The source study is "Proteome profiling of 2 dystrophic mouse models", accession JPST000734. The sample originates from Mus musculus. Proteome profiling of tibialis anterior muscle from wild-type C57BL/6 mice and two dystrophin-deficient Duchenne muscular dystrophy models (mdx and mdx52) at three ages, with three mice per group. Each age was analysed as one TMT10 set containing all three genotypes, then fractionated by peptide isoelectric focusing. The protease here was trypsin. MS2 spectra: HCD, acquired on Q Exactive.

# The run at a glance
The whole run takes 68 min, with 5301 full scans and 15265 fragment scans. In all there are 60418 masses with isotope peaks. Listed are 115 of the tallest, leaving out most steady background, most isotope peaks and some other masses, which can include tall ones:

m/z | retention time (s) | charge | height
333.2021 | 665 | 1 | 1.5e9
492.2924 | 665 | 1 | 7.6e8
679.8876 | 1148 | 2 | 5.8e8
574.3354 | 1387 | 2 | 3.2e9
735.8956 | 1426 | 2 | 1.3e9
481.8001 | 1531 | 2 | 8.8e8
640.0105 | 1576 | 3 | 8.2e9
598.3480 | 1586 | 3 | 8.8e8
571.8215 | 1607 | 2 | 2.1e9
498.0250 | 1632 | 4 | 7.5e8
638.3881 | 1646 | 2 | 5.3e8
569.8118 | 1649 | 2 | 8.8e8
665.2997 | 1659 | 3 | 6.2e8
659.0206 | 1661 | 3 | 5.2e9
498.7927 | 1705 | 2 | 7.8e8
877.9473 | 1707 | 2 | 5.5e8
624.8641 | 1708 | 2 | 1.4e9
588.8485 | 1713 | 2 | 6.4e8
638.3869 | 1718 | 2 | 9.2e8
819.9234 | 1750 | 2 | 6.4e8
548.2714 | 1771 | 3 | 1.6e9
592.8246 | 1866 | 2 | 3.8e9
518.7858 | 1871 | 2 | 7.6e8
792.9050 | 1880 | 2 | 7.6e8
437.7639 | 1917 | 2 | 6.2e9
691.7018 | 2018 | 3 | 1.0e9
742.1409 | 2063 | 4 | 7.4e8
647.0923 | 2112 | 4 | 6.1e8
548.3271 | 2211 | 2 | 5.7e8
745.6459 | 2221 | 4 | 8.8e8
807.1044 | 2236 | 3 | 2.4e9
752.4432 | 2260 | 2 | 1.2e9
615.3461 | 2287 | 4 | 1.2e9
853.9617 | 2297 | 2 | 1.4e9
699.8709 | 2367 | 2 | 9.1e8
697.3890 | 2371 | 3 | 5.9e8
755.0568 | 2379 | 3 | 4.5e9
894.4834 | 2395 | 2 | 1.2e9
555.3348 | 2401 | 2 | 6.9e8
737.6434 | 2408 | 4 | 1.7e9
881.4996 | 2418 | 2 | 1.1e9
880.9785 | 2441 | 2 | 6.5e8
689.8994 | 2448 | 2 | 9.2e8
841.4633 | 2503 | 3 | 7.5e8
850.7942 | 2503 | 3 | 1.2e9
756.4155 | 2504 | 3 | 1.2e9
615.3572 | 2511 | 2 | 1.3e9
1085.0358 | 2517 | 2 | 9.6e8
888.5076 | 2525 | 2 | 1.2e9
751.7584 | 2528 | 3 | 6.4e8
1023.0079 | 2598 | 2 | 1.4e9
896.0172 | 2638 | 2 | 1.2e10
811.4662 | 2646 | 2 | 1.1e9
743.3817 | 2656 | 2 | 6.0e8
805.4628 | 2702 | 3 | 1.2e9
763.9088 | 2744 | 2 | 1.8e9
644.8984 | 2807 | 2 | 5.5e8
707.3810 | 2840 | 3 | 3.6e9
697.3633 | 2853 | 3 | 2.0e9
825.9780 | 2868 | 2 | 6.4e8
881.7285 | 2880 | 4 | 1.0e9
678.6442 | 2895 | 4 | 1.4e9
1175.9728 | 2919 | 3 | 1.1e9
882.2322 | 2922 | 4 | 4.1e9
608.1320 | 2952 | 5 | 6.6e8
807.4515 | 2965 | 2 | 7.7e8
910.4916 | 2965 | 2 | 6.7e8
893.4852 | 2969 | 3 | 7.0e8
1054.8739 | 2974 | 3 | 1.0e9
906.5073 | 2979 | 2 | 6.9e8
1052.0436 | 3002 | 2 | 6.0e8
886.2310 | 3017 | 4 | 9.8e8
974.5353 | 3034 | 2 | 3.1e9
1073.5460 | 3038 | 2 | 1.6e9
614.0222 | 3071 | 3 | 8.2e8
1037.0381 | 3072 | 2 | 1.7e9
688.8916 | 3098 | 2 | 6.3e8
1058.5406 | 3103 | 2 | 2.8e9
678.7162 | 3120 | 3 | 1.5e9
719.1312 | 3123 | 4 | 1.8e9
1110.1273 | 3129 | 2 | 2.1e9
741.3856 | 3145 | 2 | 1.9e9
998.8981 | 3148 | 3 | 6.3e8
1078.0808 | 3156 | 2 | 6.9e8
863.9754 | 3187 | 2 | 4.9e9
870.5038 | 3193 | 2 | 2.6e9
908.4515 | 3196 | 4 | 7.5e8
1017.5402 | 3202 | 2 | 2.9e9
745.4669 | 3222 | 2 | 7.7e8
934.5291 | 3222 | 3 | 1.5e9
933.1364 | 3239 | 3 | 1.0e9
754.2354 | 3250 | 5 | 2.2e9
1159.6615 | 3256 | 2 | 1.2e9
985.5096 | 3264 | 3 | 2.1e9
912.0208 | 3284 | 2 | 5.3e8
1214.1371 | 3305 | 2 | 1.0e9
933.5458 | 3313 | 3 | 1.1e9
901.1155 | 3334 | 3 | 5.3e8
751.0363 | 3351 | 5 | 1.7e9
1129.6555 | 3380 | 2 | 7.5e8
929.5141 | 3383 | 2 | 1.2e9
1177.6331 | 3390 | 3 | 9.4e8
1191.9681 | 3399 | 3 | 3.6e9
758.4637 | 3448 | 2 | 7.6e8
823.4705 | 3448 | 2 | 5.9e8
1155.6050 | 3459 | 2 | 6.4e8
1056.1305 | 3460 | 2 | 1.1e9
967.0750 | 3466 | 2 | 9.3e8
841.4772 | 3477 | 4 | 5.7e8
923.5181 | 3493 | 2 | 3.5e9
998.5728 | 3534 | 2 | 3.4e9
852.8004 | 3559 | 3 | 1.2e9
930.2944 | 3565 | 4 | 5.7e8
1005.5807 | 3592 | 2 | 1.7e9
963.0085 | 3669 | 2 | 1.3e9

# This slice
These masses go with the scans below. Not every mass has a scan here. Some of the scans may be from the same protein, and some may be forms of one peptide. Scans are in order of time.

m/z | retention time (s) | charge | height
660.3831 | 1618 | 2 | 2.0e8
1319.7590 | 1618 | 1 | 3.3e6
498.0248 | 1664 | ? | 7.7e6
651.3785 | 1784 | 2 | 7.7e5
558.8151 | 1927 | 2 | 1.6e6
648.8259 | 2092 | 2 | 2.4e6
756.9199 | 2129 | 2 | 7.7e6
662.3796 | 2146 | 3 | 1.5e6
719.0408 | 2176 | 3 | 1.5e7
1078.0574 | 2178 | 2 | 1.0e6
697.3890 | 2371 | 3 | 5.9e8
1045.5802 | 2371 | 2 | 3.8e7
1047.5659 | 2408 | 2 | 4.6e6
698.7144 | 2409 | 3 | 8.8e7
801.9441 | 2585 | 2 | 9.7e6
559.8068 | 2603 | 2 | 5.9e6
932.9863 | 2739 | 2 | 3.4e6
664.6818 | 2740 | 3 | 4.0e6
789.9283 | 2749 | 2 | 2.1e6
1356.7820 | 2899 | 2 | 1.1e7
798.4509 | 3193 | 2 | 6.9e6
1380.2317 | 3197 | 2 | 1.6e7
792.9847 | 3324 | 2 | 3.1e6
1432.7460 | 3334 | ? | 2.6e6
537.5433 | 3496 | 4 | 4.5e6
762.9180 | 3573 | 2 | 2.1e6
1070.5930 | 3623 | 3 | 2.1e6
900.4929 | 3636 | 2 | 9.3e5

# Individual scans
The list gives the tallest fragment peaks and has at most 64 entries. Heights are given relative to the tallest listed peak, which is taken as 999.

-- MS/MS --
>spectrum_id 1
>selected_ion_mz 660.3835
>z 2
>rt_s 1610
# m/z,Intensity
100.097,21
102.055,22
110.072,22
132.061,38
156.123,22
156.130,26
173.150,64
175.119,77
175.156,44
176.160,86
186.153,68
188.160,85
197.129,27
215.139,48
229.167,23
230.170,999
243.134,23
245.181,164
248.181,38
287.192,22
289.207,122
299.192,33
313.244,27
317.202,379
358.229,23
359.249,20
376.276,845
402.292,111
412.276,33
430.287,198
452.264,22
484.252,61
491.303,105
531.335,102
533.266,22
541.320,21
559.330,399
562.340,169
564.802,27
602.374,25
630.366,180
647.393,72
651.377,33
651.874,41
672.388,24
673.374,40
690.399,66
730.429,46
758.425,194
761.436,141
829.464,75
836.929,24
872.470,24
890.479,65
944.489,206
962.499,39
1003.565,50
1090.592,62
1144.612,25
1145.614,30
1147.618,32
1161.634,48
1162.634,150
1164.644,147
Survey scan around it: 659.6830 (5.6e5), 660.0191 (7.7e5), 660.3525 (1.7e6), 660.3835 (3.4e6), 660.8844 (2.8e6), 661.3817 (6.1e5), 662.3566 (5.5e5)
Ions assigned:
m/z 376.276: y1
m/z 491.303: y2
m/z 562.340: y3
m/z 690.399: y4
m/z 761.436: y5
m/z 890.479: y6
m/z 1003.565: y7
m/z 317.202: b1
m/z 430.287: b2
m/z 559.330: b3
m/z 630.366: b4
m/z 758.425: b5
m/z 829.464: b6
m/z 944.489: b7
m/z 359.249: y1-NH3
m/z 672.388: y4-H2O
m/z 673.374: y4-NH3
m/z 872.470: y6-H2O
m/z 412.276: b2-H2O
m/z 541.320: b3-H2O
m/z 289.207: a1
m/z 402.292: a2
m/z 531.335: a3
m/z 602.374: a4
m/z 730.429: a5
m/z 651.377: precursor-H2O^2+
m/z 651.874: precursor-NH3^2+
m/z 215.139: LE-CO internal
m/z 243.134: LE internal
m/z 102.055: immonium E
m/z 230.170: cleaved tag
Possible identities:
  [+229.1629]-SLEAQADK[+229.1629] (0.99)
From: Tropomyosin beta chain (Tpm2, P58774)

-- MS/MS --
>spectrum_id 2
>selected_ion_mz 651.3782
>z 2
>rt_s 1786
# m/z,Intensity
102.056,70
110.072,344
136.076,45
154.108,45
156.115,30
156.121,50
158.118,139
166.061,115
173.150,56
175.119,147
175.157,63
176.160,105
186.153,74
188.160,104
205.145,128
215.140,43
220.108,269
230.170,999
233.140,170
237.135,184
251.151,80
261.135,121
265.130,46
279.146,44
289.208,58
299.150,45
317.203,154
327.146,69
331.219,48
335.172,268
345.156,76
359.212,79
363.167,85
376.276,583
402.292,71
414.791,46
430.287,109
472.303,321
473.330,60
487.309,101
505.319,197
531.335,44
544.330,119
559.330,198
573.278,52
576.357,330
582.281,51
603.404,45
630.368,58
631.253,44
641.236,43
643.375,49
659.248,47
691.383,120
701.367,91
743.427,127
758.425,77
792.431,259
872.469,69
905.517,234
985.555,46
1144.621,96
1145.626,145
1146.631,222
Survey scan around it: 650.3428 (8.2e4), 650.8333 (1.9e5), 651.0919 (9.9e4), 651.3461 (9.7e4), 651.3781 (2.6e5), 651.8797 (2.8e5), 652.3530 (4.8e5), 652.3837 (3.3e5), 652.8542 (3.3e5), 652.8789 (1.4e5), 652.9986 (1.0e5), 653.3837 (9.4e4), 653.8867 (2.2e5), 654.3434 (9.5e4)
Compared with scan 1, the neutral mass is about 18.01 Da lighter. Recurring here: that scan's b1, b2, b3, b4, b5 and y1. Shifted by that mass: scan 1's y3 to 544.330, y5 to 743.427, y6 to 872.469, y7 to 985.555.
Ions assigned:
m/z 376.276: y1
m/z 544.330: y3
m/z 743.427: y5
m/z 872.469: y6
m/z 985.555: y7
m/z 317.203: b1
m/z 430.287: b2
m/z 559.330: b3
m/z 630.368: b4
m/z 758.425: b5
m/z 289.208: a1
m/z 402.292: a2
m/z 531.335: a3
m/z 102.056: immonium E
m/z 230.170: cleaved tag
Possible identities:
  [+229.1629]-SLEAQAD[-18.0106]K[+229.1629] (0.90)
From: Tropomyosin beta chain (Tpm2, P58774)

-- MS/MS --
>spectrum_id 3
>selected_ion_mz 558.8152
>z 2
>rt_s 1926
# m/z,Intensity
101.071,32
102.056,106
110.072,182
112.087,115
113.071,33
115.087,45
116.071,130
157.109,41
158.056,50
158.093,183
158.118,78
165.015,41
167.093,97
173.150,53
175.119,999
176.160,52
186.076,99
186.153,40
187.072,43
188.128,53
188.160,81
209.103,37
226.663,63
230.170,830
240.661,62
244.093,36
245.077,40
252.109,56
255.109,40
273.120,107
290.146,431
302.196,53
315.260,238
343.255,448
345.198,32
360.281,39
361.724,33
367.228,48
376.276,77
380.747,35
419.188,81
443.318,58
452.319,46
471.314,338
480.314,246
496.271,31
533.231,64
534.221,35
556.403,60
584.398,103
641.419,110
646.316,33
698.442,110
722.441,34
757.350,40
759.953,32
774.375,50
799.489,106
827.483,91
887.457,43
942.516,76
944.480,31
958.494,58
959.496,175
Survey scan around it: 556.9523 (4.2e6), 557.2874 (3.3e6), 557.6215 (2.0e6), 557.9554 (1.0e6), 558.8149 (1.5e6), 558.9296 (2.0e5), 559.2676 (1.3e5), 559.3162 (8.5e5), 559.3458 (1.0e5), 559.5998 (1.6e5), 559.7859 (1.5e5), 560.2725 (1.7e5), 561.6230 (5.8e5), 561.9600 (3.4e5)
Ions assigned:
m/z 175.119: y1
m/z 290.146: y2
m/z 419.188: y3
m/z 533.231: y5
m/z 646.316: y6
m/z 774.375: y7
m/z 343.255: b1
m/z 471.314: b2
m/z 584.398: b3
m/z 641.419: b4
m/z 698.442: b5
m/z 827.483: b6
m/z 942.516: b7
m/z 157.109: y1-H2O
m/z 158.093: y1-NH3
m/z 273.120: y2-NH3
m/z 757.350: y7-NH3
m/z 315.260: a1
m/z 443.318: a2
m/z 556.403: a3
m/z 799.489: a6
m/z 187.072: GE internal
m/z 244.093: GGE internal
m/z 245.077: ED internal
m/z 101.071: immonium Q
m/z 102.056: immonium E
m/z 112.087: immonium R-NH3
m/z 230.170: cleaved tag
Possible identities:
  [+229.1629]-LQLGGEDR (0.99)
From: Semaphorin-4C (Sema4c, Q64151)

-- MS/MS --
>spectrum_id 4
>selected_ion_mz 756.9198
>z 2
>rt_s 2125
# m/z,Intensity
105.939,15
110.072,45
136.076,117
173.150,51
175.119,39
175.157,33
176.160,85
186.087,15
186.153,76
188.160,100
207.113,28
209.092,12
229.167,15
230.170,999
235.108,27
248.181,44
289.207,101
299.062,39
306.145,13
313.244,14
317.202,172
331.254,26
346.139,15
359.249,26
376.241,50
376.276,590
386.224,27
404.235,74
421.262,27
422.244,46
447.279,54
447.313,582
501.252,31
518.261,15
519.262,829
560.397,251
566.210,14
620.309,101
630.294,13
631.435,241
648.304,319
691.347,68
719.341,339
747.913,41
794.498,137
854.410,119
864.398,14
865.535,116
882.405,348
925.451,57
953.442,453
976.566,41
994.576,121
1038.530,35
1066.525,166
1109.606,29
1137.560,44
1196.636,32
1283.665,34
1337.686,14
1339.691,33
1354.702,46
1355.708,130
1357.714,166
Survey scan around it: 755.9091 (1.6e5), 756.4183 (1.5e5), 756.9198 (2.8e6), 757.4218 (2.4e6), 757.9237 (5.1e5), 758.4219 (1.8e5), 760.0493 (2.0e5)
Ions assigned:
m/z 376.276: y1
m/z 447.313: y2
m/z 560.397: y3
m/z 631.435: y4
m/z 794.498: y5
m/z 865.535: y6
m/z 994.576: y7
m/z 1109.606: y8
m/z 1196.636: y9
m/z 317.202: b1
m/z 404.235: b2
m/z 519.262: b3
m/z 648.304: b4
m/z 719.341: b5
m/z 882.405: b6
m/z 953.442: b7
m/z 1066.525: b8
m/z 1137.560: b9
m/z 359.249: y1-NH3
m/z 976.566: y7-H2O
m/z 386.224: b2-H2O
m/z 501.252: b3-H2O
m/z 630.294: b4-H2O
m/z 864.398: b6-H2O
m/z 289.207: a1
m/z 376.241: a2
m/z 620.309: a4
m/z 691.347: a5
m/z 854.410: a6
m/z 925.451: a7
m/z 1038.530: a8
m/z 747.913: precursor-H2O^2+
m/z 207.113: AY-CO internal
m/z 235.108: AY internal
m/z 306.145: AYA internal
m/z 136.076: immonium Y
m/z 230.170: cleaved tag
Possible identities:
  [+229.1629]-SSDEAYAIAK[+229.1629] (0.99)
From: Succinate--CoA ligase [ADP-forming] subunit beta, mitochondrial (Sucla2, Q9Z2I9)

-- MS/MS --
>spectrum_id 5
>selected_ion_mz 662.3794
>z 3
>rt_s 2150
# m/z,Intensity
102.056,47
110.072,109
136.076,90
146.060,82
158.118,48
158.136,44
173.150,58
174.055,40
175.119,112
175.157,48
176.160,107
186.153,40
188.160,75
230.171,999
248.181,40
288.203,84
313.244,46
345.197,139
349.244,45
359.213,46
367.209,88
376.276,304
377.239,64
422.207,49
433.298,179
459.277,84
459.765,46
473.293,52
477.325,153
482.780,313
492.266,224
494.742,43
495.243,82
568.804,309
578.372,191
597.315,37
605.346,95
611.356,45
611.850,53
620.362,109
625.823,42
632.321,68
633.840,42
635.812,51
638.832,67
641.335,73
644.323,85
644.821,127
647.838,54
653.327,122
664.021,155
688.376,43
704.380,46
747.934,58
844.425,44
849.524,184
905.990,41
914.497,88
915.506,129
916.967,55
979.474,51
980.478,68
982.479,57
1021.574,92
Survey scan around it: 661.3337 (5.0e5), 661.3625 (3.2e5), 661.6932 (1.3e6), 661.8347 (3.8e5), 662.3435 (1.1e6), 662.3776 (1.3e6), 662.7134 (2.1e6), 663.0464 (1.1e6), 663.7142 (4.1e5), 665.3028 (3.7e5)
Ions assigned:
m/z 376.276: y1
m/z 477.325: y2
m/z 578.372: y3
m/z 377.239: b1
m/z 492.266: b2
m/z 849.524: b3
m/z 482.780: b4^2+
m/z 1021.574: b5
m/z 568.804: b6^2+
m/z 597.315: b7^2+
m/z 647.838: b8^2+
m/z 704.380: b9^2+
m/z 638.832: b8-H2O^2+
m/z 349.244: a1
m/z 230.171: cleaved tag
Possible identities:
  [+229.1629]-FDK[+229.1629]DGDGTITTK[+229.1629] (0.99)
From: Calmodulin-1 (Calm1, P0DP26)

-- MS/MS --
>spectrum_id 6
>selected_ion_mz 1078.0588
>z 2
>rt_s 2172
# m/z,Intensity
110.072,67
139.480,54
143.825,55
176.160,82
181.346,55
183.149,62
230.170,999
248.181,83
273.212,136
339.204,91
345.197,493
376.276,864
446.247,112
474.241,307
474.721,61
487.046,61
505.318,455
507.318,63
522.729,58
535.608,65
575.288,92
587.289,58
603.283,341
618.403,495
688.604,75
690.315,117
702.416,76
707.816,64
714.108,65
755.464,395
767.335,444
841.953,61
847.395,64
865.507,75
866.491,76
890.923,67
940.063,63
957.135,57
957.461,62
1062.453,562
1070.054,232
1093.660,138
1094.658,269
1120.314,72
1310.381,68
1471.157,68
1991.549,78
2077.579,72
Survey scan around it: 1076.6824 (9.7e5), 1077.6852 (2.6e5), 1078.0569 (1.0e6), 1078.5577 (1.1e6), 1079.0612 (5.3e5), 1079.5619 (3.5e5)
Ions assigned:
m/z 376.276: y1
m/z 505.318: y2
m/z 618.403: y3
m/z 755.464: y4
m/z 1093.660: y7
m/z 345.197: b1
m/z 474.241: b2
m/z 603.283: b3
m/z 690.315: b4
m/z 1062.453: b9
m/z 865.507: y5-H2O
m/z 866.491: y5-NH3
m/z 446.247: a2
m/z 575.288: a3
m/z 339.204: PLQ internal
m/z 110.072: immonium H
m/z 230.170: cleaved tag
Possible identities:
  [+229.1629]-DEESGGGSNPLQHLEK[+229.1629] (0.99)
From: Coatomer subunit gamma-1 (Copg1, Q9QZE5)

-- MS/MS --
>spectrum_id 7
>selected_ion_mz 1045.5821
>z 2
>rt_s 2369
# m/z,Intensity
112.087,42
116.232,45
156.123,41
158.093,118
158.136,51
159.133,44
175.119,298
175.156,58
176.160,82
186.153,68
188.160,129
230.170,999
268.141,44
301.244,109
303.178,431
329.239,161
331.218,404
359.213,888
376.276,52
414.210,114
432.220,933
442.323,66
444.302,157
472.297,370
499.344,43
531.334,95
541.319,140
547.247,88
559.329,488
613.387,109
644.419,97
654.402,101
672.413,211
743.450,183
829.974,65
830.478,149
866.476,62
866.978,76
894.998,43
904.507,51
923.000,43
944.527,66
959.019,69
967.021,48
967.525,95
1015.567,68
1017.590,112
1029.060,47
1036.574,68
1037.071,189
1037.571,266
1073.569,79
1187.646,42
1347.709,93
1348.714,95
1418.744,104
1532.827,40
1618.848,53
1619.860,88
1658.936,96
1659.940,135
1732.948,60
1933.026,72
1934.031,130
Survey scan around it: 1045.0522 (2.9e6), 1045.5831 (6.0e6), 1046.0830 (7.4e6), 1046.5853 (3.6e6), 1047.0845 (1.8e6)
Ions assigned:
m/z 175.119: y1
m/z 303.178: y3
m/z 432.220: y4
m/z 547.247: y5
m/z 904.507: y6
m/z 1017.590: y7
m/z 1347.709: y10
m/z 1418.744: y11
m/z 1618.848: y13
m/z 866.476: y14^2+
m/z 359.213: b1
m/z 472.297: b2
m/z 559.329: b3
m/z 672.413: b4
m/z 743.450: b5
m/z 830.478: b6
m/z 944.527: b7
m/z 1073.569: b8
m/z 1658.936: b11
m/z 829.974: b11^2+
m/z 923.000: b13^2+
m/z 158.093: y1-NH3
m/z 414.210: y4-H2O
m/z 541.319: b3-H2O
m/z 654.402: b4-H2O
m/z 331.218: a1
m/z 444.302: a2
m/z 531.334: a3
m/z 644.419: a4
m/z 1036.574: precursor-H2O^2+
m/z 1037.071: precursor-NH3^2+
m/z 112.087: immonium R-NH3
m/z 230.170: cleaved tag
m/z 866.978: y14^2+ iso1
m/z 1037.571: precursor-NH3^2+ iso1
m/z 1348.714: y10 iso1
m/z 1619.860: y13 iso1
m/z 1659.940: b11 iso1
Possible identities:
  [+229.1629]-ELSLASNELK[+229.1629]DEGAR (0.99)
From: Ribonuclease inhibitor (Rnh1, Q91VI7)

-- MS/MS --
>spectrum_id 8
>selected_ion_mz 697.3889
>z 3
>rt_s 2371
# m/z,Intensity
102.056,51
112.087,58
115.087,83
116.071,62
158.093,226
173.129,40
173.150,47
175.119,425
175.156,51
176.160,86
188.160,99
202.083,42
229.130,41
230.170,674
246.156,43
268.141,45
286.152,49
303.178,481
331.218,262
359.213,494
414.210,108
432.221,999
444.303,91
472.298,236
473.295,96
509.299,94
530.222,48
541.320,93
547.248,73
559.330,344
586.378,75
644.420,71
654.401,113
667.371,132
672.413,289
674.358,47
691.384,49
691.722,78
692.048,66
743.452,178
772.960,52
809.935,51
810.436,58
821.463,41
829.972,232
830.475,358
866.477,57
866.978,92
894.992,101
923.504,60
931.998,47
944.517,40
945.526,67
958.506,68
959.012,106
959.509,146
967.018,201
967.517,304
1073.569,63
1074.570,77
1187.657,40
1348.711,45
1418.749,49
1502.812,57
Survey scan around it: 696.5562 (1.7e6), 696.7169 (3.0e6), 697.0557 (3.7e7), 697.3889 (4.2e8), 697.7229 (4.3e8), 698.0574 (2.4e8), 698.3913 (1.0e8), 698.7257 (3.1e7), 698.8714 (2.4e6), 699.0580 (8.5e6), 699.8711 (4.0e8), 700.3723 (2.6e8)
The same neutral mass as scan 7, at another charge and at about the same time. Shared peaks include that scan's b8, b11^2+, y1, y3, y4, y5, y11 and y14^2+.
Ions assigned:
m/z 175.119: y1
m/z 246.156: y2
m/z 303.178: y3
m/z 432.221: y4
m/z 547.248: y5
m/z 509.299: y7^2+
m/z 674.358: y10^2+
m/z 1418.749: y11
m/z 809.935: y13^2+
m/z 866.477: y14^2+
m/z 359.213: b1
m/z 472.298: b2
m/z 559.330: b3
m/z 672.413: b4
m/z 743.452: b5
m/z 944.517: b7
m/z 1073.569: b8
m/z 829.972: b11^2+
m/z 158.093: y1-NH3
m/z 229.130: y2-NH3
m/z 286.152: y3-NH3
m/z 414.210: y4-H2O
m/z 530.222: y5-NH3
m/z 541.320: b3-H2O
m/z 654.401: b4-H2O
m/z 821.463: b11-NH3^2+
m/z 331.218: a1
m/z 444.303: a2
m/z 644.420: a4
m/z 691.384: precursor-H2O^3+
m/z 202.083: SN internal
m/z 473.295: K[+229.1629]D internal
m/z 586.378: LK[+229.1629]D internal
m/z 102.056: immonium E
m/z 112.087: immonium R-NH3
m/z 230.170: cleaved tag
m/z 691.722: precursor-H2O^3+ iso1
m/z 810.436: y13^2+ iso1
m/z 830.475: b11^2+ iso1
m/z 866.978: y14^2+ iso1
m/z 1074.570: b8 iso1
Possible identities:
  [+229.1629]-ELSLASNELK[+229.1629]DEGAR (0.99)
From: Ribonuclease inhibitor (Rnh1, Q91VI7)

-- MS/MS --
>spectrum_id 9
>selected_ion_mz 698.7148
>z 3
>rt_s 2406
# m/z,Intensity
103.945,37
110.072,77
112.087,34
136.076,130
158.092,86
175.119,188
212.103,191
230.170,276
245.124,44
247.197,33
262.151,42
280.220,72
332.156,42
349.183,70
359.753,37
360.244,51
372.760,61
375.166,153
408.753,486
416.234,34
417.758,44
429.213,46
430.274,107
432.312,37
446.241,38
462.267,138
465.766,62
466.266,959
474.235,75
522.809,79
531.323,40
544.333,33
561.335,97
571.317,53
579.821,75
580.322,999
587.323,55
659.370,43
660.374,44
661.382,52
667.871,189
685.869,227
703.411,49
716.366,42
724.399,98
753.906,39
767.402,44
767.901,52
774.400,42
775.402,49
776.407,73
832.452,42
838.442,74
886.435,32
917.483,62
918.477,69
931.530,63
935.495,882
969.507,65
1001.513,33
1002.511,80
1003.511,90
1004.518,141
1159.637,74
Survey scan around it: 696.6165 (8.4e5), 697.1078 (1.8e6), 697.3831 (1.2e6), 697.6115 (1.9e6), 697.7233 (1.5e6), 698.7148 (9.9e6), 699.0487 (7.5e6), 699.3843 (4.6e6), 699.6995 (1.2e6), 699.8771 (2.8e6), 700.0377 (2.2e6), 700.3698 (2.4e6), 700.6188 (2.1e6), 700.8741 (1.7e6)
Ions assigned:
m/z 175.119: y1
m/z 262.151: y2
m/z 349.183: y3
m/z 462.267: y4
m/z 561.335: y5
m/z 724.399: y6
m/z 838.442: y7
m/z 935.495: y8
m/z 408.753: b4^2+
m/z 931.530: b5
m/z 466.266: b5^2+
m/z 522.809: b6^2+
m/z 1159.637: b7
m/z 580.322: b7^2+
m/z 685.869: b9^2+
m/z 767.402: b10^2+
m/z 158.092: y1-NH3
m/z 245.124: y2-NH3
m/z 332.156: y3-NH3
m/z 917.483: y8-H2O
m/z 571.317: b7-H2O^2+
m/z 212.103: PN internal
m/z 375.166: PNY internal
m/z 474.235: PNYV internal
m/z 587.323: PNYVL internal
m/z 112.087: immonium R-NH3
m/z 136.076: immonium Y
m/z 230.170: cleaved tag
m/z 767.901: b10^2+ iso1
Possible identities:
  [+229.1629]-K[+229.1629]GGDDLDPNYVLSSR (0.99)
From: Creatine kinase M-type (Ckm, P07310)

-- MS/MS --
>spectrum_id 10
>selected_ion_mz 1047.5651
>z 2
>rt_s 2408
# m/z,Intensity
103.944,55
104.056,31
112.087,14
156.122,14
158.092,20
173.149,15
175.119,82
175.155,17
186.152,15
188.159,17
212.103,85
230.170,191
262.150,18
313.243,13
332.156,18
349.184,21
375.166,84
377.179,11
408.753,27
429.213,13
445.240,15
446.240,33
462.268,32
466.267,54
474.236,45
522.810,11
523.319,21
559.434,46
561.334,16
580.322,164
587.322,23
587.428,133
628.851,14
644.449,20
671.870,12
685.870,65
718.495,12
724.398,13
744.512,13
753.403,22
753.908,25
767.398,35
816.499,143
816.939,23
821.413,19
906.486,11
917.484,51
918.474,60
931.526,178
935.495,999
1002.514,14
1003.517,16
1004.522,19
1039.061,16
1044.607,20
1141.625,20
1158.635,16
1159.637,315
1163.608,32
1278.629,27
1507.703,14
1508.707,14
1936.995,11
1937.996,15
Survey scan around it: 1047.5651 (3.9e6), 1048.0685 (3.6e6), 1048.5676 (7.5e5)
Same neutral mass as scan 9, in a different charge state and at about the same time. Recurring here: scan 9's b10^2+, y1, y2, y3, y4, y5, y6 and y8.
Ions assigned:
m/z 175.119: y1
m/z 262.150: y2
m/z 349.184: y3
m/z 462.268: y4
m/z 561.334: y5
m/z 724.398: y6
m/z 935.495: y8
m/z 1163.608: y10
m/z 1278.629: y11
m/z 1507.703: y14
m/z 587.428: b1
m/z 644.449: b2
m/z 816.499: b4
m/z 931.526: b5
m/z 1044.607: b6
m/z 1159.637: b7
m/z 580.322: b7^2+
m/z 628.851: b8^2+
m/z 685.870: b9^2+
m/z 767.398: b10^2+
m/z 816.939: b11^2+
m/z 158.092: y1-NH3
m/z 332.156: y3-NH3
m/z 445.240: y4-NH3
m/z 821.413: y7-NH3
m/z 917.484: y8-H2O
m/z 918.474: y8-NH3
m/z 1141.625: b7-H2O
m/z 559.434: a1
m/z 1039.061: precursor-NH3^2+
m/z 212.103: PN internal
m/z 375.166: PNY internal
m/z 377.179: NYV internal
m/z 474.236: PNYV internal
m/z 587.322: PNYVL internal
m/z 112.087: immonium R-NH3
m/z 230.170: cleaved tag
m/z 1508.707: y14 iso1
Possible identities:
  [+229.1629]-K[+229.1629]GGDDLDPNYVLSSR (0.99)
From: Creatine kinase M-type (Ckm, P07310)

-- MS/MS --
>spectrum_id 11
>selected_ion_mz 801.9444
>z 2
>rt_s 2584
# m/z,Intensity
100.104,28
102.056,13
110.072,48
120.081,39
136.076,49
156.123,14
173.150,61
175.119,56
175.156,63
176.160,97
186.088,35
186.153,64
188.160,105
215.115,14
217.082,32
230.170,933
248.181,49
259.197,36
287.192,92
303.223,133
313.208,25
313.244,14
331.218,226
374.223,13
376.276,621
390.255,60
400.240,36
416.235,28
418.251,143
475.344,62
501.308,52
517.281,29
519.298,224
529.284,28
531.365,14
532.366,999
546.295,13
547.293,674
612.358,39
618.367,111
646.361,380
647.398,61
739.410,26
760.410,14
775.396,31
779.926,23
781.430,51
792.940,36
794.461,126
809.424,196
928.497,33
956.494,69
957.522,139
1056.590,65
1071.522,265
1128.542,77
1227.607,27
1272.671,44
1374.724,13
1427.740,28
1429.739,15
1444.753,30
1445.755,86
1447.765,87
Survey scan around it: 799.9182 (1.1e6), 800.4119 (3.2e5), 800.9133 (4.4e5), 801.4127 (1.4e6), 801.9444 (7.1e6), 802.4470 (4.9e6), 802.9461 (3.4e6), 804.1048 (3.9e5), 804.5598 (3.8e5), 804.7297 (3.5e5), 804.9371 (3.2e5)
Ions assigned:
m/z 376.276: y1
m/z 475.344: y2
m/z 532.366: y3
m/z 647.398: y4
m/z 794.461: y5
m/z 957.522: y6
m/z 1056.590: y7
m/z 1272.671: y9
m/z 331.218: b1
m/z 418.251: b2
m/z 547.293: b3
m/z 646.361: b4
m/z 809.424: b5
m/z 956.494: b6
m/z 1071.522: b7
m/z 1128.542: b8
m/z 1227.607: b9
m/z 400.240: b2-H2O
m/z 529.284: b3-H2O
m/z 303.223: a1
m/z 390.255: a2
m/z 519.298: a3
m/z 618.367: a4
m/z 781.430: a5
m/z 928.497: a6
m/z 792.940: precursor-H2O^2+
m/z 217.082: SE internal
m/z 102.056: immonium E
m/z 120.081: immonium F
m/z 136.076: immonium Y
m/z 230.170: cleaved tag
Possible identities:
  [+229.1629]-TSEVYFDGVK[+229.1629] (0.99)
From: Very long-chain specific acyl-CoA dehydrogenase, mitochondrial (Acadvl, P50544)

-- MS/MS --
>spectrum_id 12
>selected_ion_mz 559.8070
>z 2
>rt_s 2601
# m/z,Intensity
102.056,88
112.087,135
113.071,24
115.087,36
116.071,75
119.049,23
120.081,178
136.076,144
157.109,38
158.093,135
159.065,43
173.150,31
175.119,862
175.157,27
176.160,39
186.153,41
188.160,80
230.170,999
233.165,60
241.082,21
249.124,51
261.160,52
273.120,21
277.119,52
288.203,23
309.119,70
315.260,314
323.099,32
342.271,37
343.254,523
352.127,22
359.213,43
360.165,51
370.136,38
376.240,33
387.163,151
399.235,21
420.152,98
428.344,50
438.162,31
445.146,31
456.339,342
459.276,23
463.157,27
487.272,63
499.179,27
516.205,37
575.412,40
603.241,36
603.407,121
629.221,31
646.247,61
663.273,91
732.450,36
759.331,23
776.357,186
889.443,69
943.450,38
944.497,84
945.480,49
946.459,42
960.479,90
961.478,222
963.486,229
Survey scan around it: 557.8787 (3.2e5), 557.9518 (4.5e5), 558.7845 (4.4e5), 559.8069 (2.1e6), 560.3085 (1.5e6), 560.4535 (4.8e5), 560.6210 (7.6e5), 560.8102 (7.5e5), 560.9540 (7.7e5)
Ions assigned:
m/z 175.119: y1
m/z 387.163: y3
m/z 516.205: y4
m/z 663.273: y5
m/z 776.357: y6
m/z 343.254: b1
m/z 456.339: b2
m/z 603.407: b3
m/z 732.450: b4
m/z 944.497: b6
m/z 157.109: y1-H2O
m/z 158.093: y1-NH3
m/z 273.120: y2-NH3
m/z 370.136: y3-NH3
m/z 499.179: y4-NH3
m/z 646.247: y5-NH3
m/z 759.331: y6-NH3
m/z 315.260: a1
m/z 428.344: a2
m/z 575.412: a3
m/z 233.165: IF-CO internal
m/z 249.124: FE-CO internal
m/z 261.160: IF internal
m/z 277.119: FE internal
m/z 102.056: immonium E
m/z 112.087: immonium R-NH3
m/z 120.081: immonium F
m/z 230.170: cleaved tag
Possible identities:
  [+229.1629]-IIFED[-18.0106]DR (0.85)
From: Adenosine 5'-monophosphoramidase HINT1 (Hint1, P70349)

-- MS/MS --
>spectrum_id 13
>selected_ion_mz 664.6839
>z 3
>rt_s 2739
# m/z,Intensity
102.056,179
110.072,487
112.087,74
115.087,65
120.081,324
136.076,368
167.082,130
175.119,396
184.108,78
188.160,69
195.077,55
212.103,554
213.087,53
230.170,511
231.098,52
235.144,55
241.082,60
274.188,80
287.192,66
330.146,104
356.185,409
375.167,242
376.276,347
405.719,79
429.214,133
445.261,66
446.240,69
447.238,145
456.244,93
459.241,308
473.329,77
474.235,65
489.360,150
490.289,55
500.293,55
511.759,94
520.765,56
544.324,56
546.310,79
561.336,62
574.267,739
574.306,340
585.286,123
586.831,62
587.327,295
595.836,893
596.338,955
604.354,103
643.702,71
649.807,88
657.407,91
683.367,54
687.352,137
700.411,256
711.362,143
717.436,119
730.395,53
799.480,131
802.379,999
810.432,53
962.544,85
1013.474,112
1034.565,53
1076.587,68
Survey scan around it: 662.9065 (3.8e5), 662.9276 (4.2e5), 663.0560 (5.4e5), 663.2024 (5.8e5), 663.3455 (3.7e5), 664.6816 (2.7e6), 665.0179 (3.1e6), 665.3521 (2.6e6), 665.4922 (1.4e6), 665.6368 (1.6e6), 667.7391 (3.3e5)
Ions assigned:
m/z 175.119: y1
m/z 274.188: y2
m/z 604.354: y5
m/z 717.436: y6
m/z 490.289: y8^2+
m/z 595.836: y10^2+
m/z 287.192: b1
m/z 459.241: b3
m/z 574.267: b4
m/z 687.352: b5
m/z 802.379: b6
m/z 1013.474: b8
m/z 500.293: y4-NH3
m/z 587.327: y5-NH3
m/z 700.411: y6-NH3
m/z 799.480: y7-NH3
m/z 962.544: y8-NH3
m/z 1076.587: y9-NH3
m/z 586.831: y10-H2O^2+
m/z 184.108: PN-CO internal
m/z 212.103: PN internal
m/z 213.087: DP internal
m/z 375.167: PNY internal
m/z 474.235: PNYV internal
m/z 112.087: immonium R-NH3
m/z 136.076: immonium Y
m/z 230.170: cleaved tag
m/z 596.338: y10^2+ iso1
Possible identities:
  [+229.1629]-GGDDLDPNYVLSSRVR (0.99)
From: Creatine kinase M-type (Ckm, P07310) (or a close relative)

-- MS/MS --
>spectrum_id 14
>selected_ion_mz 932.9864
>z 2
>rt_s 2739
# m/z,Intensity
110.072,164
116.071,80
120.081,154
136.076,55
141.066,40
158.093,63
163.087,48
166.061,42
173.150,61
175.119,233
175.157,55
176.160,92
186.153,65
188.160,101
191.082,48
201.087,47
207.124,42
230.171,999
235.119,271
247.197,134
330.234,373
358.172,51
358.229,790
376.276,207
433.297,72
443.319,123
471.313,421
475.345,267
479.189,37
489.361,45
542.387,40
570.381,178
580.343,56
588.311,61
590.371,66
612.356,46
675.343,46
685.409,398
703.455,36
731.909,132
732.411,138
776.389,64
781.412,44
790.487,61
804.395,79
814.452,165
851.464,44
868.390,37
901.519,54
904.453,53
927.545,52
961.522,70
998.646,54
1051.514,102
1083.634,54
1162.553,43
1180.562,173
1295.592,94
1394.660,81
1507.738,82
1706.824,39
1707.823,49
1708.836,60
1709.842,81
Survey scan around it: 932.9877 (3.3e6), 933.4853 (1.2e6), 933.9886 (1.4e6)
Ions assigned:
m/z 175.119: y1
m/z 588.311: y6
m/z 675.343: y7
m/z 776.389: y8
m/z 904.453: y9
m/z 1051.514: y10
m/z 1180.562: y11
m/z 1295.592: y12
m/z 1394.660: y13
m/z 1507.738: y14
m/z 358.229: b1
m/z 471.313: b2
m/z 570.381: b3
m/z 685.409: b4
m/z 814.452: b5
m/z 961.522: b6
m/z 158.093: y1-NH3
m/z 358.172: y3-NH3
m/z 1162.553: y11-H2O
m/z 330.234: a1
m/z 443.319: a2
m/z 542.387: a3
m/z 201.087: GE[+14.0157] internal
m/z 120.081: immonium F
m/z 230.171: cleaved tag
Possible identities:
  [+229.1629]-QLVDEFQTSGGVGE[+14.0157]R (0.85)
From: Carnitine O-acetyltransferase (Crat, P47934)

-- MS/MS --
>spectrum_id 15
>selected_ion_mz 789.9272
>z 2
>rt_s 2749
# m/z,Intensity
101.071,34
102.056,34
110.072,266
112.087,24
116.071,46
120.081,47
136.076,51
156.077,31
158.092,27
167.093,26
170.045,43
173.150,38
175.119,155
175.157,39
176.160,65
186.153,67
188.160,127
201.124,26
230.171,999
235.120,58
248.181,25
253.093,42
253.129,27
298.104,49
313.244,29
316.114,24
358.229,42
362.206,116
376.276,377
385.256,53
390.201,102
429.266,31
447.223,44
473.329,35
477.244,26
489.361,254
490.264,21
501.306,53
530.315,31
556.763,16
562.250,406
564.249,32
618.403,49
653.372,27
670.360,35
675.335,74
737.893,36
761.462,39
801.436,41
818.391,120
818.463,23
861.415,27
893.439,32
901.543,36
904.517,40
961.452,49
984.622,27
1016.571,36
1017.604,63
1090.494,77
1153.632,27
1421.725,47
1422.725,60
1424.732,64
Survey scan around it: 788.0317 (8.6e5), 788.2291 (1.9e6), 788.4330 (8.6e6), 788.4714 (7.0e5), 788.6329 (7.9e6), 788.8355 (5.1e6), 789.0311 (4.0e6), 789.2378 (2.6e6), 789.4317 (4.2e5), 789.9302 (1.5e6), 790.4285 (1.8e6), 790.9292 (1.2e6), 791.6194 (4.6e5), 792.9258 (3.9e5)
Ions assigned:
m/z 376.276: y1
m/z 489.361: y2
m/z 618.403: y3
m/z 761.462: y4
m/z 904.517: y5
m/z 1017.604: y6
m/z 390.201: b1
m/z 447.223: b2
m/z 562.250: b3
m/z 675.335: b4
m/z 818.391: b5
m/z 961.452: b6
m/z 1090.494: b7
m/z 362.206: a1
m/z 102.056: immonium E
m/z 230.171: cleaved tag
Possible identities:
  [+229.1629]-C[+57.0215]GDLE[+14.0157]E[+14.0157]ELK[+229.1629] (0.90)
From: Tropomyosin beta chain (Tpm2, P58774) (or a close relative)

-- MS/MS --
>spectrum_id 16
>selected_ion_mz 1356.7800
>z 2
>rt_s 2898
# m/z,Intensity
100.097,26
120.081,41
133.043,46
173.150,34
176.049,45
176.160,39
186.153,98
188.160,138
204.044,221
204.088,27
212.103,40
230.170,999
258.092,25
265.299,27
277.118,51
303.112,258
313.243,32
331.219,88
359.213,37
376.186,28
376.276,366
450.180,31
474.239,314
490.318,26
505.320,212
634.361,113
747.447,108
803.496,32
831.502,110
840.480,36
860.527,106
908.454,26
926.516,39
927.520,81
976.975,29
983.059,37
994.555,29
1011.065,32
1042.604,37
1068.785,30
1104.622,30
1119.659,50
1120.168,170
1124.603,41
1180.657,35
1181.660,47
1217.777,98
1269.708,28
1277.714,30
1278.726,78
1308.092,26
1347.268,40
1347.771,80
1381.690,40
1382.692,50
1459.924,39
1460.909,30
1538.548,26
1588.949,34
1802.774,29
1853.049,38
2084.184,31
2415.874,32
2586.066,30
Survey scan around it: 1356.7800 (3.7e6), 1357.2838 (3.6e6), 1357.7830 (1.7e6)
Ions assigned:
m/z 376.276: y1
m/z 505.320: y2
m/z 634.361: y3
m/z 747.447: y4
m/z 860.527: y5
m/z 1217.777: y6
m/z 1459.924: y8
m/z 1588.949: y9
m/z 1119.659: y12^2+
m/z 359.213: b1
m/z 474.239: b2
m/z 831.502: b3
m/z 994.555: b4
m/z 1381.690: b7
m/z 926.516: b9^2+
m/z 983.059: b10^2+
m/z 331.219: a1
m/z 803.496: a3
m/z 1347.268: precursor-H2O^2+
m/z 1347.771: precursor-NH3^2+
m/z 230.170: cleaved tag
m/z 1120.168: y12^2+ iso1
m/z 1382.692: b7 iso1
Possible identities:
  [+229.1629]-EDK[+229.1629]YEEEIK[+229.1629]LLEEK[+229.1629] picked at isotope +1 (0.99)
From: Tropomyosin beta chain (Tpm2, P58774)

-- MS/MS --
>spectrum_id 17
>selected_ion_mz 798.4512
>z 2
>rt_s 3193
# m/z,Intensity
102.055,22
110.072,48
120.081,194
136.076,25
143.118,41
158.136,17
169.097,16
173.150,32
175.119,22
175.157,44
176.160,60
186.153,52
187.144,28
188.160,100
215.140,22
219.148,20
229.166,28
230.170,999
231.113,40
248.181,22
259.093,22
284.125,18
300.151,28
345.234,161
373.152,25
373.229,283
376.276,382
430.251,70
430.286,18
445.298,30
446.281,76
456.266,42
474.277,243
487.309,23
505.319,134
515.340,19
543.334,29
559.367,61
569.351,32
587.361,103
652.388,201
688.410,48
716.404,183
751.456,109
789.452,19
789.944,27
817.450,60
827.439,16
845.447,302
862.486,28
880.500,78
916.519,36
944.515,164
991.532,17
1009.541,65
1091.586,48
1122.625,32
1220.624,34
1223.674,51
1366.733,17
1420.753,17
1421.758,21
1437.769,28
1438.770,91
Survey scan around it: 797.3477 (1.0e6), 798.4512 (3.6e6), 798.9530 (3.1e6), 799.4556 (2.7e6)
Ions assigned:
m/z 376.276: y1
m/z 505.319: y2
m/z 652.388: y3
m/z 751.456: y4
m/z 880.500: y5
m/z 1009.541: y6
m/z 1122.625: y7
m/z 1223.674: y8
m/z 373.229: b1
m/z 474.277: b2
m/z 587.361: b3
m/z 716.404: b4
m/z 845.447: b5
m/z 944.515: b6
m/z 1091.586: b7
m/z 1220.624: b8
m/z 487.309: y2-H2O
m/z 862.486: y5-H2O
m/z 991.532: y6-H2O
m/z 456.266: b2-H2O
m/z 569.351: b3-H2O
m/z 827.439: b5-H2O
m/z 345.234: a1
m/z 446.281: a2
m/z 559.367: a3
m/z 688.410: a4
m/z 817.450: a5
m/z 916.519: a6
m/z 789.452: precursor-H2O^2+
m/z 789.944: precursor-NH3^2+
m/z 187.144: TL-CO internal
m/z 215.140: TL internal
m/z 259.093: EE internal
m/z 102.055: immonium E
m/z 120.081: immonium F
m/z 230.170: cleaved tag
Possible identities:
  [+229.1629]-E[+14.0157]TLEEVFEK[+229.1629] (0.90)
From: Nucleolin (Ncl, P09405)

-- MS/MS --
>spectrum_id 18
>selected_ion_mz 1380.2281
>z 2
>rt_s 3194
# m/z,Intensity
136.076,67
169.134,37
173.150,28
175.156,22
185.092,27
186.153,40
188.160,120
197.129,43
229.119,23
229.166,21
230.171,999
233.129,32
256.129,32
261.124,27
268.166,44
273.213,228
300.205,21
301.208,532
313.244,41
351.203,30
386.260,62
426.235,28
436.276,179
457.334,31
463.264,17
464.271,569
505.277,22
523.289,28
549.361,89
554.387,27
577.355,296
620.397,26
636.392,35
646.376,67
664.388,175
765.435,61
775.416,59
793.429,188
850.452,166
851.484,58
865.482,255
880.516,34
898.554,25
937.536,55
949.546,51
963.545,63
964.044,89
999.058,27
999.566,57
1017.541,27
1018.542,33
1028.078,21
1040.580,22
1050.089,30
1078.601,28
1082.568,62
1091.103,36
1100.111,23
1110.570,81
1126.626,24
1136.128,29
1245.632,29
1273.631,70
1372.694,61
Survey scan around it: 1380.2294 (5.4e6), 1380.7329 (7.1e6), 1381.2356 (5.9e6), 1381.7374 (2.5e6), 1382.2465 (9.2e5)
Ions assigned:
m/z 301.208: b1
m/z 464.271: b2
m/z 577.355: b3
m/z 664.388: b4
m/z 793.429: b5
m/z 850.452: b6
m/z 1110.570: b8
m/z 1273.631: b9
m/z 1372.694: b10
m/z 865.482: b11^2+
m/z 963.545: b13^2+
m/z 999.058: b14^2+
m/z 1100.111: b16^2+
m/z 646.376: b4-H2O
m/z 775.416: b5-H2O
m/z 1040.580: b15-H2O^2+
m/z 1091.103: b16-H2O^2+
m/z 1126.626: b17-H2O^2+
m/z 273.213: a1
m/z 436.276: a2
m/z 549.361: a3
m/z 636.392: a4
m/z 765.435: a5
m/z 1082.568: a8
m/z 1245.632: a9
m/z 169.134: PV-CO internal
m/z 197.129: PV internal
m/z 229.119: VE internal
m/z 233.129: PY-CO internal
m/z 261.124: PY internal
m/z 268.166: PVA internal
m/z 457.334: VK[+229.1629] internal
m/z 554.387: VK[+229.1629]P internal
m/z 620.397: YVK[+229.1629] internal
m/z 880.516: PYYVK[+229.1629] internal
m/z 136.076: immonium Y
m/z 230.171: cleaved tag
m/z 964.044: b13^2+ iso1
m/z 999.566: b14^2+ iso1
Possible identities:
  [+229.1629]-AYLSEGPYYVK[+229.1629]PVATTAVEGAD (0.99)
From: 26S proteasome non-ATPase regulatory subunit 5 (Psmd5, Q8BJY1)

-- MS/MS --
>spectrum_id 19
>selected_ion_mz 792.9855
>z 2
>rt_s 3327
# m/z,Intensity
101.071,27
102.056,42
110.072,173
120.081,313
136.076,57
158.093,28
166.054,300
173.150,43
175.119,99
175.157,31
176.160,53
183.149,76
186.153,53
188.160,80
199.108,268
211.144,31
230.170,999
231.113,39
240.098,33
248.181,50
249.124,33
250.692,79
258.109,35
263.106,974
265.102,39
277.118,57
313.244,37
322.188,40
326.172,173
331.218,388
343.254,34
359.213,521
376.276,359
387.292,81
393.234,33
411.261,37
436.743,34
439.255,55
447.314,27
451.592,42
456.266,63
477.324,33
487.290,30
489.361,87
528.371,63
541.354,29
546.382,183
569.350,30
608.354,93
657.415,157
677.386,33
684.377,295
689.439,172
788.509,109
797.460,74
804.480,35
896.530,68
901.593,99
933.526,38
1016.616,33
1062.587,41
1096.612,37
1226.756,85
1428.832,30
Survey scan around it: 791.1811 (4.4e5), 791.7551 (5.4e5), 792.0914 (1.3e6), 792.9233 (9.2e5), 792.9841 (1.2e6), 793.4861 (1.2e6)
Ions assigned:
m/z 376.276: y1
m/z 489.361: y2
m/z 546.382: y3
m/z 689.439: y4
m/z 788.509: y5
m/z 901.593: y6
m/z 1016.616: y7
m/z 1226.756: y9
m/z 359.213: b1
m/z 456.266: b2
m/z 569.350: b3
m/z 684.377: b4
m/z 797.460: b5
m/z 896.530: b6
m/z 1096.612: b8
m/z 528.371: y3-H2O
m/z 331.218: a1
m/z 541.354: a3
m/z 326.172: PID internal
m/z 439.255: PIDI internal
m/z 102.056: immonium E
m/z 230.170: cleaved tag
Possible identities:
  [+229.1629]-EPIDIVE[+14.0157]GIK[+229.1629] (0.90)
From: Succinate--CoA ligase [ADP-forming] subunit beta, mitochondrial (Sucla2, Q9Z2I9)

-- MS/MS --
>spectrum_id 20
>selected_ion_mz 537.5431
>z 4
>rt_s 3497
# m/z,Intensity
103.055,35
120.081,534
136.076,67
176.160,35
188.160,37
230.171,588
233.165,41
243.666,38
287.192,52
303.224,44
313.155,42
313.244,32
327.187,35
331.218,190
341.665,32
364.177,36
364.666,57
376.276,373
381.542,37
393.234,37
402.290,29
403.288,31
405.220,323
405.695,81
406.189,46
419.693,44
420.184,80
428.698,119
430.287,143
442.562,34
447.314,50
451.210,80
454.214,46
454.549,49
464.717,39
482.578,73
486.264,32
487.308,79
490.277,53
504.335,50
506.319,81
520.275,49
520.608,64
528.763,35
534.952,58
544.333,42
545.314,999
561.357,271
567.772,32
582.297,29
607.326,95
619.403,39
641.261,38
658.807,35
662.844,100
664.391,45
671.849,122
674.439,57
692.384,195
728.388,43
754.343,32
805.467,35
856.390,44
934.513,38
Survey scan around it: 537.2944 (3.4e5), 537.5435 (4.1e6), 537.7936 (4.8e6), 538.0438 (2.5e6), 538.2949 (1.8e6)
Ions assigned: no ion series assigned
Possible identities: not identified

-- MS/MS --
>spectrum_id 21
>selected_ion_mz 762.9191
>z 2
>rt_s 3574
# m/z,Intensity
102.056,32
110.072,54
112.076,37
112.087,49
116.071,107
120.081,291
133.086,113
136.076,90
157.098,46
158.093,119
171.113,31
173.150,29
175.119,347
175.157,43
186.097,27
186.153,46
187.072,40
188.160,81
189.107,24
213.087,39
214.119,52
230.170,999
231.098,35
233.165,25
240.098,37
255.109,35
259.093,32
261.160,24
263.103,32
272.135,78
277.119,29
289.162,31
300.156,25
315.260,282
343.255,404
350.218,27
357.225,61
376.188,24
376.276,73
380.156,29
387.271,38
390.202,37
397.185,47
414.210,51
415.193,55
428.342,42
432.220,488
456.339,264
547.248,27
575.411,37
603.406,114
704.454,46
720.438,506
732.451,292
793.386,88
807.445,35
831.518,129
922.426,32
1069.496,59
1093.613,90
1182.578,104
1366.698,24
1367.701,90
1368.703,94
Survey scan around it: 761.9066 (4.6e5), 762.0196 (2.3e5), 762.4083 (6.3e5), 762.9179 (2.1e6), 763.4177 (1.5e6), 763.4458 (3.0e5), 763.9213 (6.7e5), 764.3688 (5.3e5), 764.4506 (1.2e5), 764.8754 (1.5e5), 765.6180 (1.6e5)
Ions assigned:
m/z 175.119: y1
m/z 289.162: y2
m/z 432.220: y3
m/z 547.248: y4
m/z 793.386: y6
m/z 922.426: y7
m/z 1069.496: y8
m/z 1182.578: y9
m/z 343.255: b1
m/z 456.339: b2
m/z 603.406: b3
m/z 732.451: b4
m/z 831.518: b5
m/z 1093.613: b7
m/z 158.093: y1-NH3
m/z 272.135: y2-NH3
m/z 414.210: y3-H2O
m/z 415.193: y3-NH3
m/z 315.260: a1
m/z 428.342: a2
m/z 575.411: a3
m/z 704.454: a4
m/z 231.098: DE[+14.0157]-CO internal
m/z 233.165: LF-CO internal
m/z 259.093: DE[+14.0157] internal
m/z 261.160: LF internal
m/z 263.103: FD internal
m/z 277.119: FE internal
m/z 376.188: FEV internal
m/z 390.202: LFE internal
m/z 102.056: immonium E
m/z 112.087: immonium R-NH3
m/z 120.081: immonium F
m/z 230.170: cleaved tag
Possible identities:
  [+229.1629]-ILFEVFDE[+14.0157]NR (0.45)
  [+229.1629]-LLFEVFDE[+14.0157]NR (0.45)
The sequence fits with Ile and with Leu.
From: E3 ubiquitin-protein ligase NEDD4 (Nedd4, P46935) (or a close relative)

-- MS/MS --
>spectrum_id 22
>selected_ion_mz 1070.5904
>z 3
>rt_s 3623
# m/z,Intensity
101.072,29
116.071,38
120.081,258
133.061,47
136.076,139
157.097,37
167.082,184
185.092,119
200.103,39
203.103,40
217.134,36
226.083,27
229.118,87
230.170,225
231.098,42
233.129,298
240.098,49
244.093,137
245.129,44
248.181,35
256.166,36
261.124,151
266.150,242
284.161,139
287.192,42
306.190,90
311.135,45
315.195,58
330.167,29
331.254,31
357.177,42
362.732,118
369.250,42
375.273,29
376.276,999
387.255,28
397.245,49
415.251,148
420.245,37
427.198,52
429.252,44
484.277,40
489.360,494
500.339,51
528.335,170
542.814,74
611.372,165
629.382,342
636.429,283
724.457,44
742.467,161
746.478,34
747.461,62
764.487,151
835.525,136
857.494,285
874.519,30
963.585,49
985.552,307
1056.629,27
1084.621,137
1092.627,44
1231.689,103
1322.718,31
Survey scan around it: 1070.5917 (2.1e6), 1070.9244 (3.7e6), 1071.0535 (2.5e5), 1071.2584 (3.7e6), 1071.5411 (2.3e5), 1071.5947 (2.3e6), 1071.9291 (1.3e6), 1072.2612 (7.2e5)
Ions assigned:
m/z 376.276: y1
m/z 489.360: y2
m/z 636.429: y3
m/z 764.487: y4
m/z 835.525: y5
m/z 963.585: y6
m/z 1092.627: y7
m/z 1322.718: y9
m/z 287.192: b1
m/z 415.251: b2
m/z 528.335: b3
m/z 629.382: b4
m/z 742.467: b5
m/z 857.494: b6
m/z 985.552: b7
m/z 1084.621: b8
m/z 1231.689: b9
m/z 746.478: y4-H2O
m/z 747.461: y4-NH3
m/z 397.245: b2-H2O
m/z 611.372: b4-H2O
m/z 724.457: b5-H2O
m/z 387.255: a2
m/z 500.339: a3
m/z 1056.629: a8
m/z 157.097: PS-CO internal
m/z 167.082: PS-H2O internal
m/z 185.092: PS internal
m/z 200.103: QA internal
m/z 203.103: SE[+14.0157]-CO internal
m/z 217.134: FP-CO internal
m/z 229.118: ID internal
m/z 231.098: SE[+14.0157] internal
m/z 233.129: PY-CO internal
m/z 244.093: DQ internal
m/z 245.129: FP internal
m/z 261.124: PY internal
m/z 266.150: PSV-H2O internal
m/z 284.161: PSV internal
m/z 330.167: TID internal
m/z 357.177: IDQ internal
m/z 484.277: PSVLS internal
m/z 101.072: immonium Q
m/z 120.081: immonium F
m/z 136.076: immonium Y
m/z 230.170: cleaved tag
Possible identities:
  [+229.1629]-GQLTIDQVFPYPSVLSE[+14.0157]EQAQFLK[+229.1629] (0.85)
From: Very long-chain specific acyl-CoA dehydrogenase, mitochondrial (Acadvl, P50544)

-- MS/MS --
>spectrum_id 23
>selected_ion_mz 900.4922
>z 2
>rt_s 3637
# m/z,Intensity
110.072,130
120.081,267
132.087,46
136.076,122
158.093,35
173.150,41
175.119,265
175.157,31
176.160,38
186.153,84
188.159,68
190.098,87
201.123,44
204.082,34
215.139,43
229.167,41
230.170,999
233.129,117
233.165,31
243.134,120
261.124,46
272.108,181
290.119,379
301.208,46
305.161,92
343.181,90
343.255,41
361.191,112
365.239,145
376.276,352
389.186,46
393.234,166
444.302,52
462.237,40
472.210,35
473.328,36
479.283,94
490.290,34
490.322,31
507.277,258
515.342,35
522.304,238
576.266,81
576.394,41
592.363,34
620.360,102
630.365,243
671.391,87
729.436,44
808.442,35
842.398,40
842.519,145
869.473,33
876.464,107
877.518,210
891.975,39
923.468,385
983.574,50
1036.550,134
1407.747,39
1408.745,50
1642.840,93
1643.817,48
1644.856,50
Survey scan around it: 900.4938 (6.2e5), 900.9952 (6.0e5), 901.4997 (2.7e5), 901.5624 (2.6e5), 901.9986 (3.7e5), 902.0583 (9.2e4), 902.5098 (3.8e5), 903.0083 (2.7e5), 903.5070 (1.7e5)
Ions assigned:
m/z 175.119: y1
m/z 522.304: y4
m/z 877.518: y7
m/z 1407.747: y12
m/z 393.234: b1
m/z 507.277: b2
m/z 620.360: b3
m/z 808.442: b5
m/z 923.468: b6
m/z 1036.550: b7
m/z 158.093: y1-NH3
m/z 305.161: y2-NH3
m/z 365.239: a1
m/z 479.283: a2
m/z 592.363: a3
m/z 891.975: precursor-NH3^2+
m/z 120.081: immonium F
m/z 136.076: immonium Y
m/z 230.170: cleaved tag
m/z 1408.745: y12 iso1
Possible identities:
  [+229.1629]-YNLTSDIIESIFR (0.99)
From: General transcription factor IIH subunit 1 (Gtf2h1, Q9DBA9)

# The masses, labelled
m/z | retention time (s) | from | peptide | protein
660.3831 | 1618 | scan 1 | [+229.1629]-SLEAQADK[+229.1629] | Tpm2
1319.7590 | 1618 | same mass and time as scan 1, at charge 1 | [+229.1629]-SLEAQADK[+229.1629] | Tpm2
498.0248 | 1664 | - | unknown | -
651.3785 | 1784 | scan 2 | [+229.1629]-SLEAQAD[-18.0106]K[+229.1629] | Tpm2
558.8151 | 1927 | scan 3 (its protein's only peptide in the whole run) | [+229.1629]-LQLGGEDR | Sema4c (rests on one peptide)
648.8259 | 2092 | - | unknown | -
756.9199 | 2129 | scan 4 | [+229.1629]-SSDEAYAIAK[+229.1629] | Sucla2
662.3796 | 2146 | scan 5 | [+229.1629]-FDK[+229.1629]DGDGTITTK[+229.1629] | Calm1
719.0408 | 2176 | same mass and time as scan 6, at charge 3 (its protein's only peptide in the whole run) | [+229.1629]-DEESGGGSNPLQHLEK[+229.1629] | Copg1 (rests on one peptide)
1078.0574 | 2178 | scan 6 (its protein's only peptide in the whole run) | [+229.1629]-DEESGGGSNPLQHLEK[+229.1629] | Copg1 (rests on one peptide)
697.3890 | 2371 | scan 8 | [+229.1629]-ELSLASNELK[+229.1629]DEGAR | Rnh1
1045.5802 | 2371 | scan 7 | [+229.1629]-ELSLASNELK[+229.1629]DEGAR | Rnh1
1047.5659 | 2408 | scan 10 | [+229.1629]-K[+229.1629]GGDDLDPNYVLSSR | Ckm
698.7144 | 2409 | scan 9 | [+229.1629]-K[+229.1629]GGDDLDPNYVLSSR | Ckm
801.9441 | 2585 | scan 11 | [+229.1629]-TSEVYFDGVK[+229.1629] | Acadvl
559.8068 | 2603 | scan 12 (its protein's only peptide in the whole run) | [+229.1629]-IIFED[-18.0106]DR | Hint1 (rests on one peptide)
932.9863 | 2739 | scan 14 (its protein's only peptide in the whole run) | [+229.1629]-QLVDEFQTSGGVGE[+14.0157]R | Crat (rests on one peptide)
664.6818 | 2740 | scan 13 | [+229.1629]-GGDDLDPNYVLSSRVR | Ckm (or a close relative)
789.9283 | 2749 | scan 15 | [+229.1629]-C[+57.0215]GDLE[+14.0157]E[+14.0157]ELK[+229.1629] | Tpm2 (or a close relative)
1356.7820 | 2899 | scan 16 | [+229.1629]-EDK[+229.1629]YEEEIK[+229.1629]LLEEK[+229.1629] picked at isotope +1 | Tpm2
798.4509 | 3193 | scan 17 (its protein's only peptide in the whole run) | [+229.1629]-E[+14.0157]TLEEVFEK[+229.1629] | Ncl (rests on one peptide)
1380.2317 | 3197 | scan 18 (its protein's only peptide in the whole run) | [+229.1629]-AYLSEGPYYVK[+229.1629]PVATTAVEGAD | Psmd5 (rests on one peptide)
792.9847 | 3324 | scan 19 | [+229.1629]-EPIDIVE[+14.0157]GIK[+229.1629] | Sucla2
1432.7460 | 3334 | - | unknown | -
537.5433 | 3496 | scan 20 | unknown | -
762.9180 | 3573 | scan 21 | [+229.1629]-ILFEVFDE[+14.0157]NR (I or L uncertain) | Nedd4 (or a close relative)
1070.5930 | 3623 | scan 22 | [+229.1629]-GQLTIDQVFPYPSVLSE[+14.0157]EQAQFLK[+229.1629] | Acadvl
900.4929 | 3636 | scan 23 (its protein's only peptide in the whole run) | [+229.1629]-YNLTSDIIESIFR | Gtf2h1 (rests on one peptide)

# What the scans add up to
- Scans 1, 2, 15 and 16: 3 peptides of Tropomyosin beta chain (Tpm2, P58774). These scans cover residues 190-198, 206-213 and 218-231 of its 284 residues. 1 of the peptides could also come from a close relative.
- Scans 4 and 19: 2 peptides of Succinate--CoA ligase [ADP-forming] subunit beta, mitochondrial (Sucla2, Q9Z2I9). These scans cover residues 79-88 and 206-215 of its 463 residues.
- Scans 9, 10 and 13: 2 peptides of Creatine kinase M-type (Ckm, P07310). These scans cover residues 116-132 of its 381 residues. 1 of the peptides could also come from a close relative.
- Scans 11 and 22: 2 peptides of Very long-chain specific acyl-CoA dehydrogenase, mitochondrial (Acadvl, P50544). These scans cover residues 81-104 and 308-317 of its 656 residues.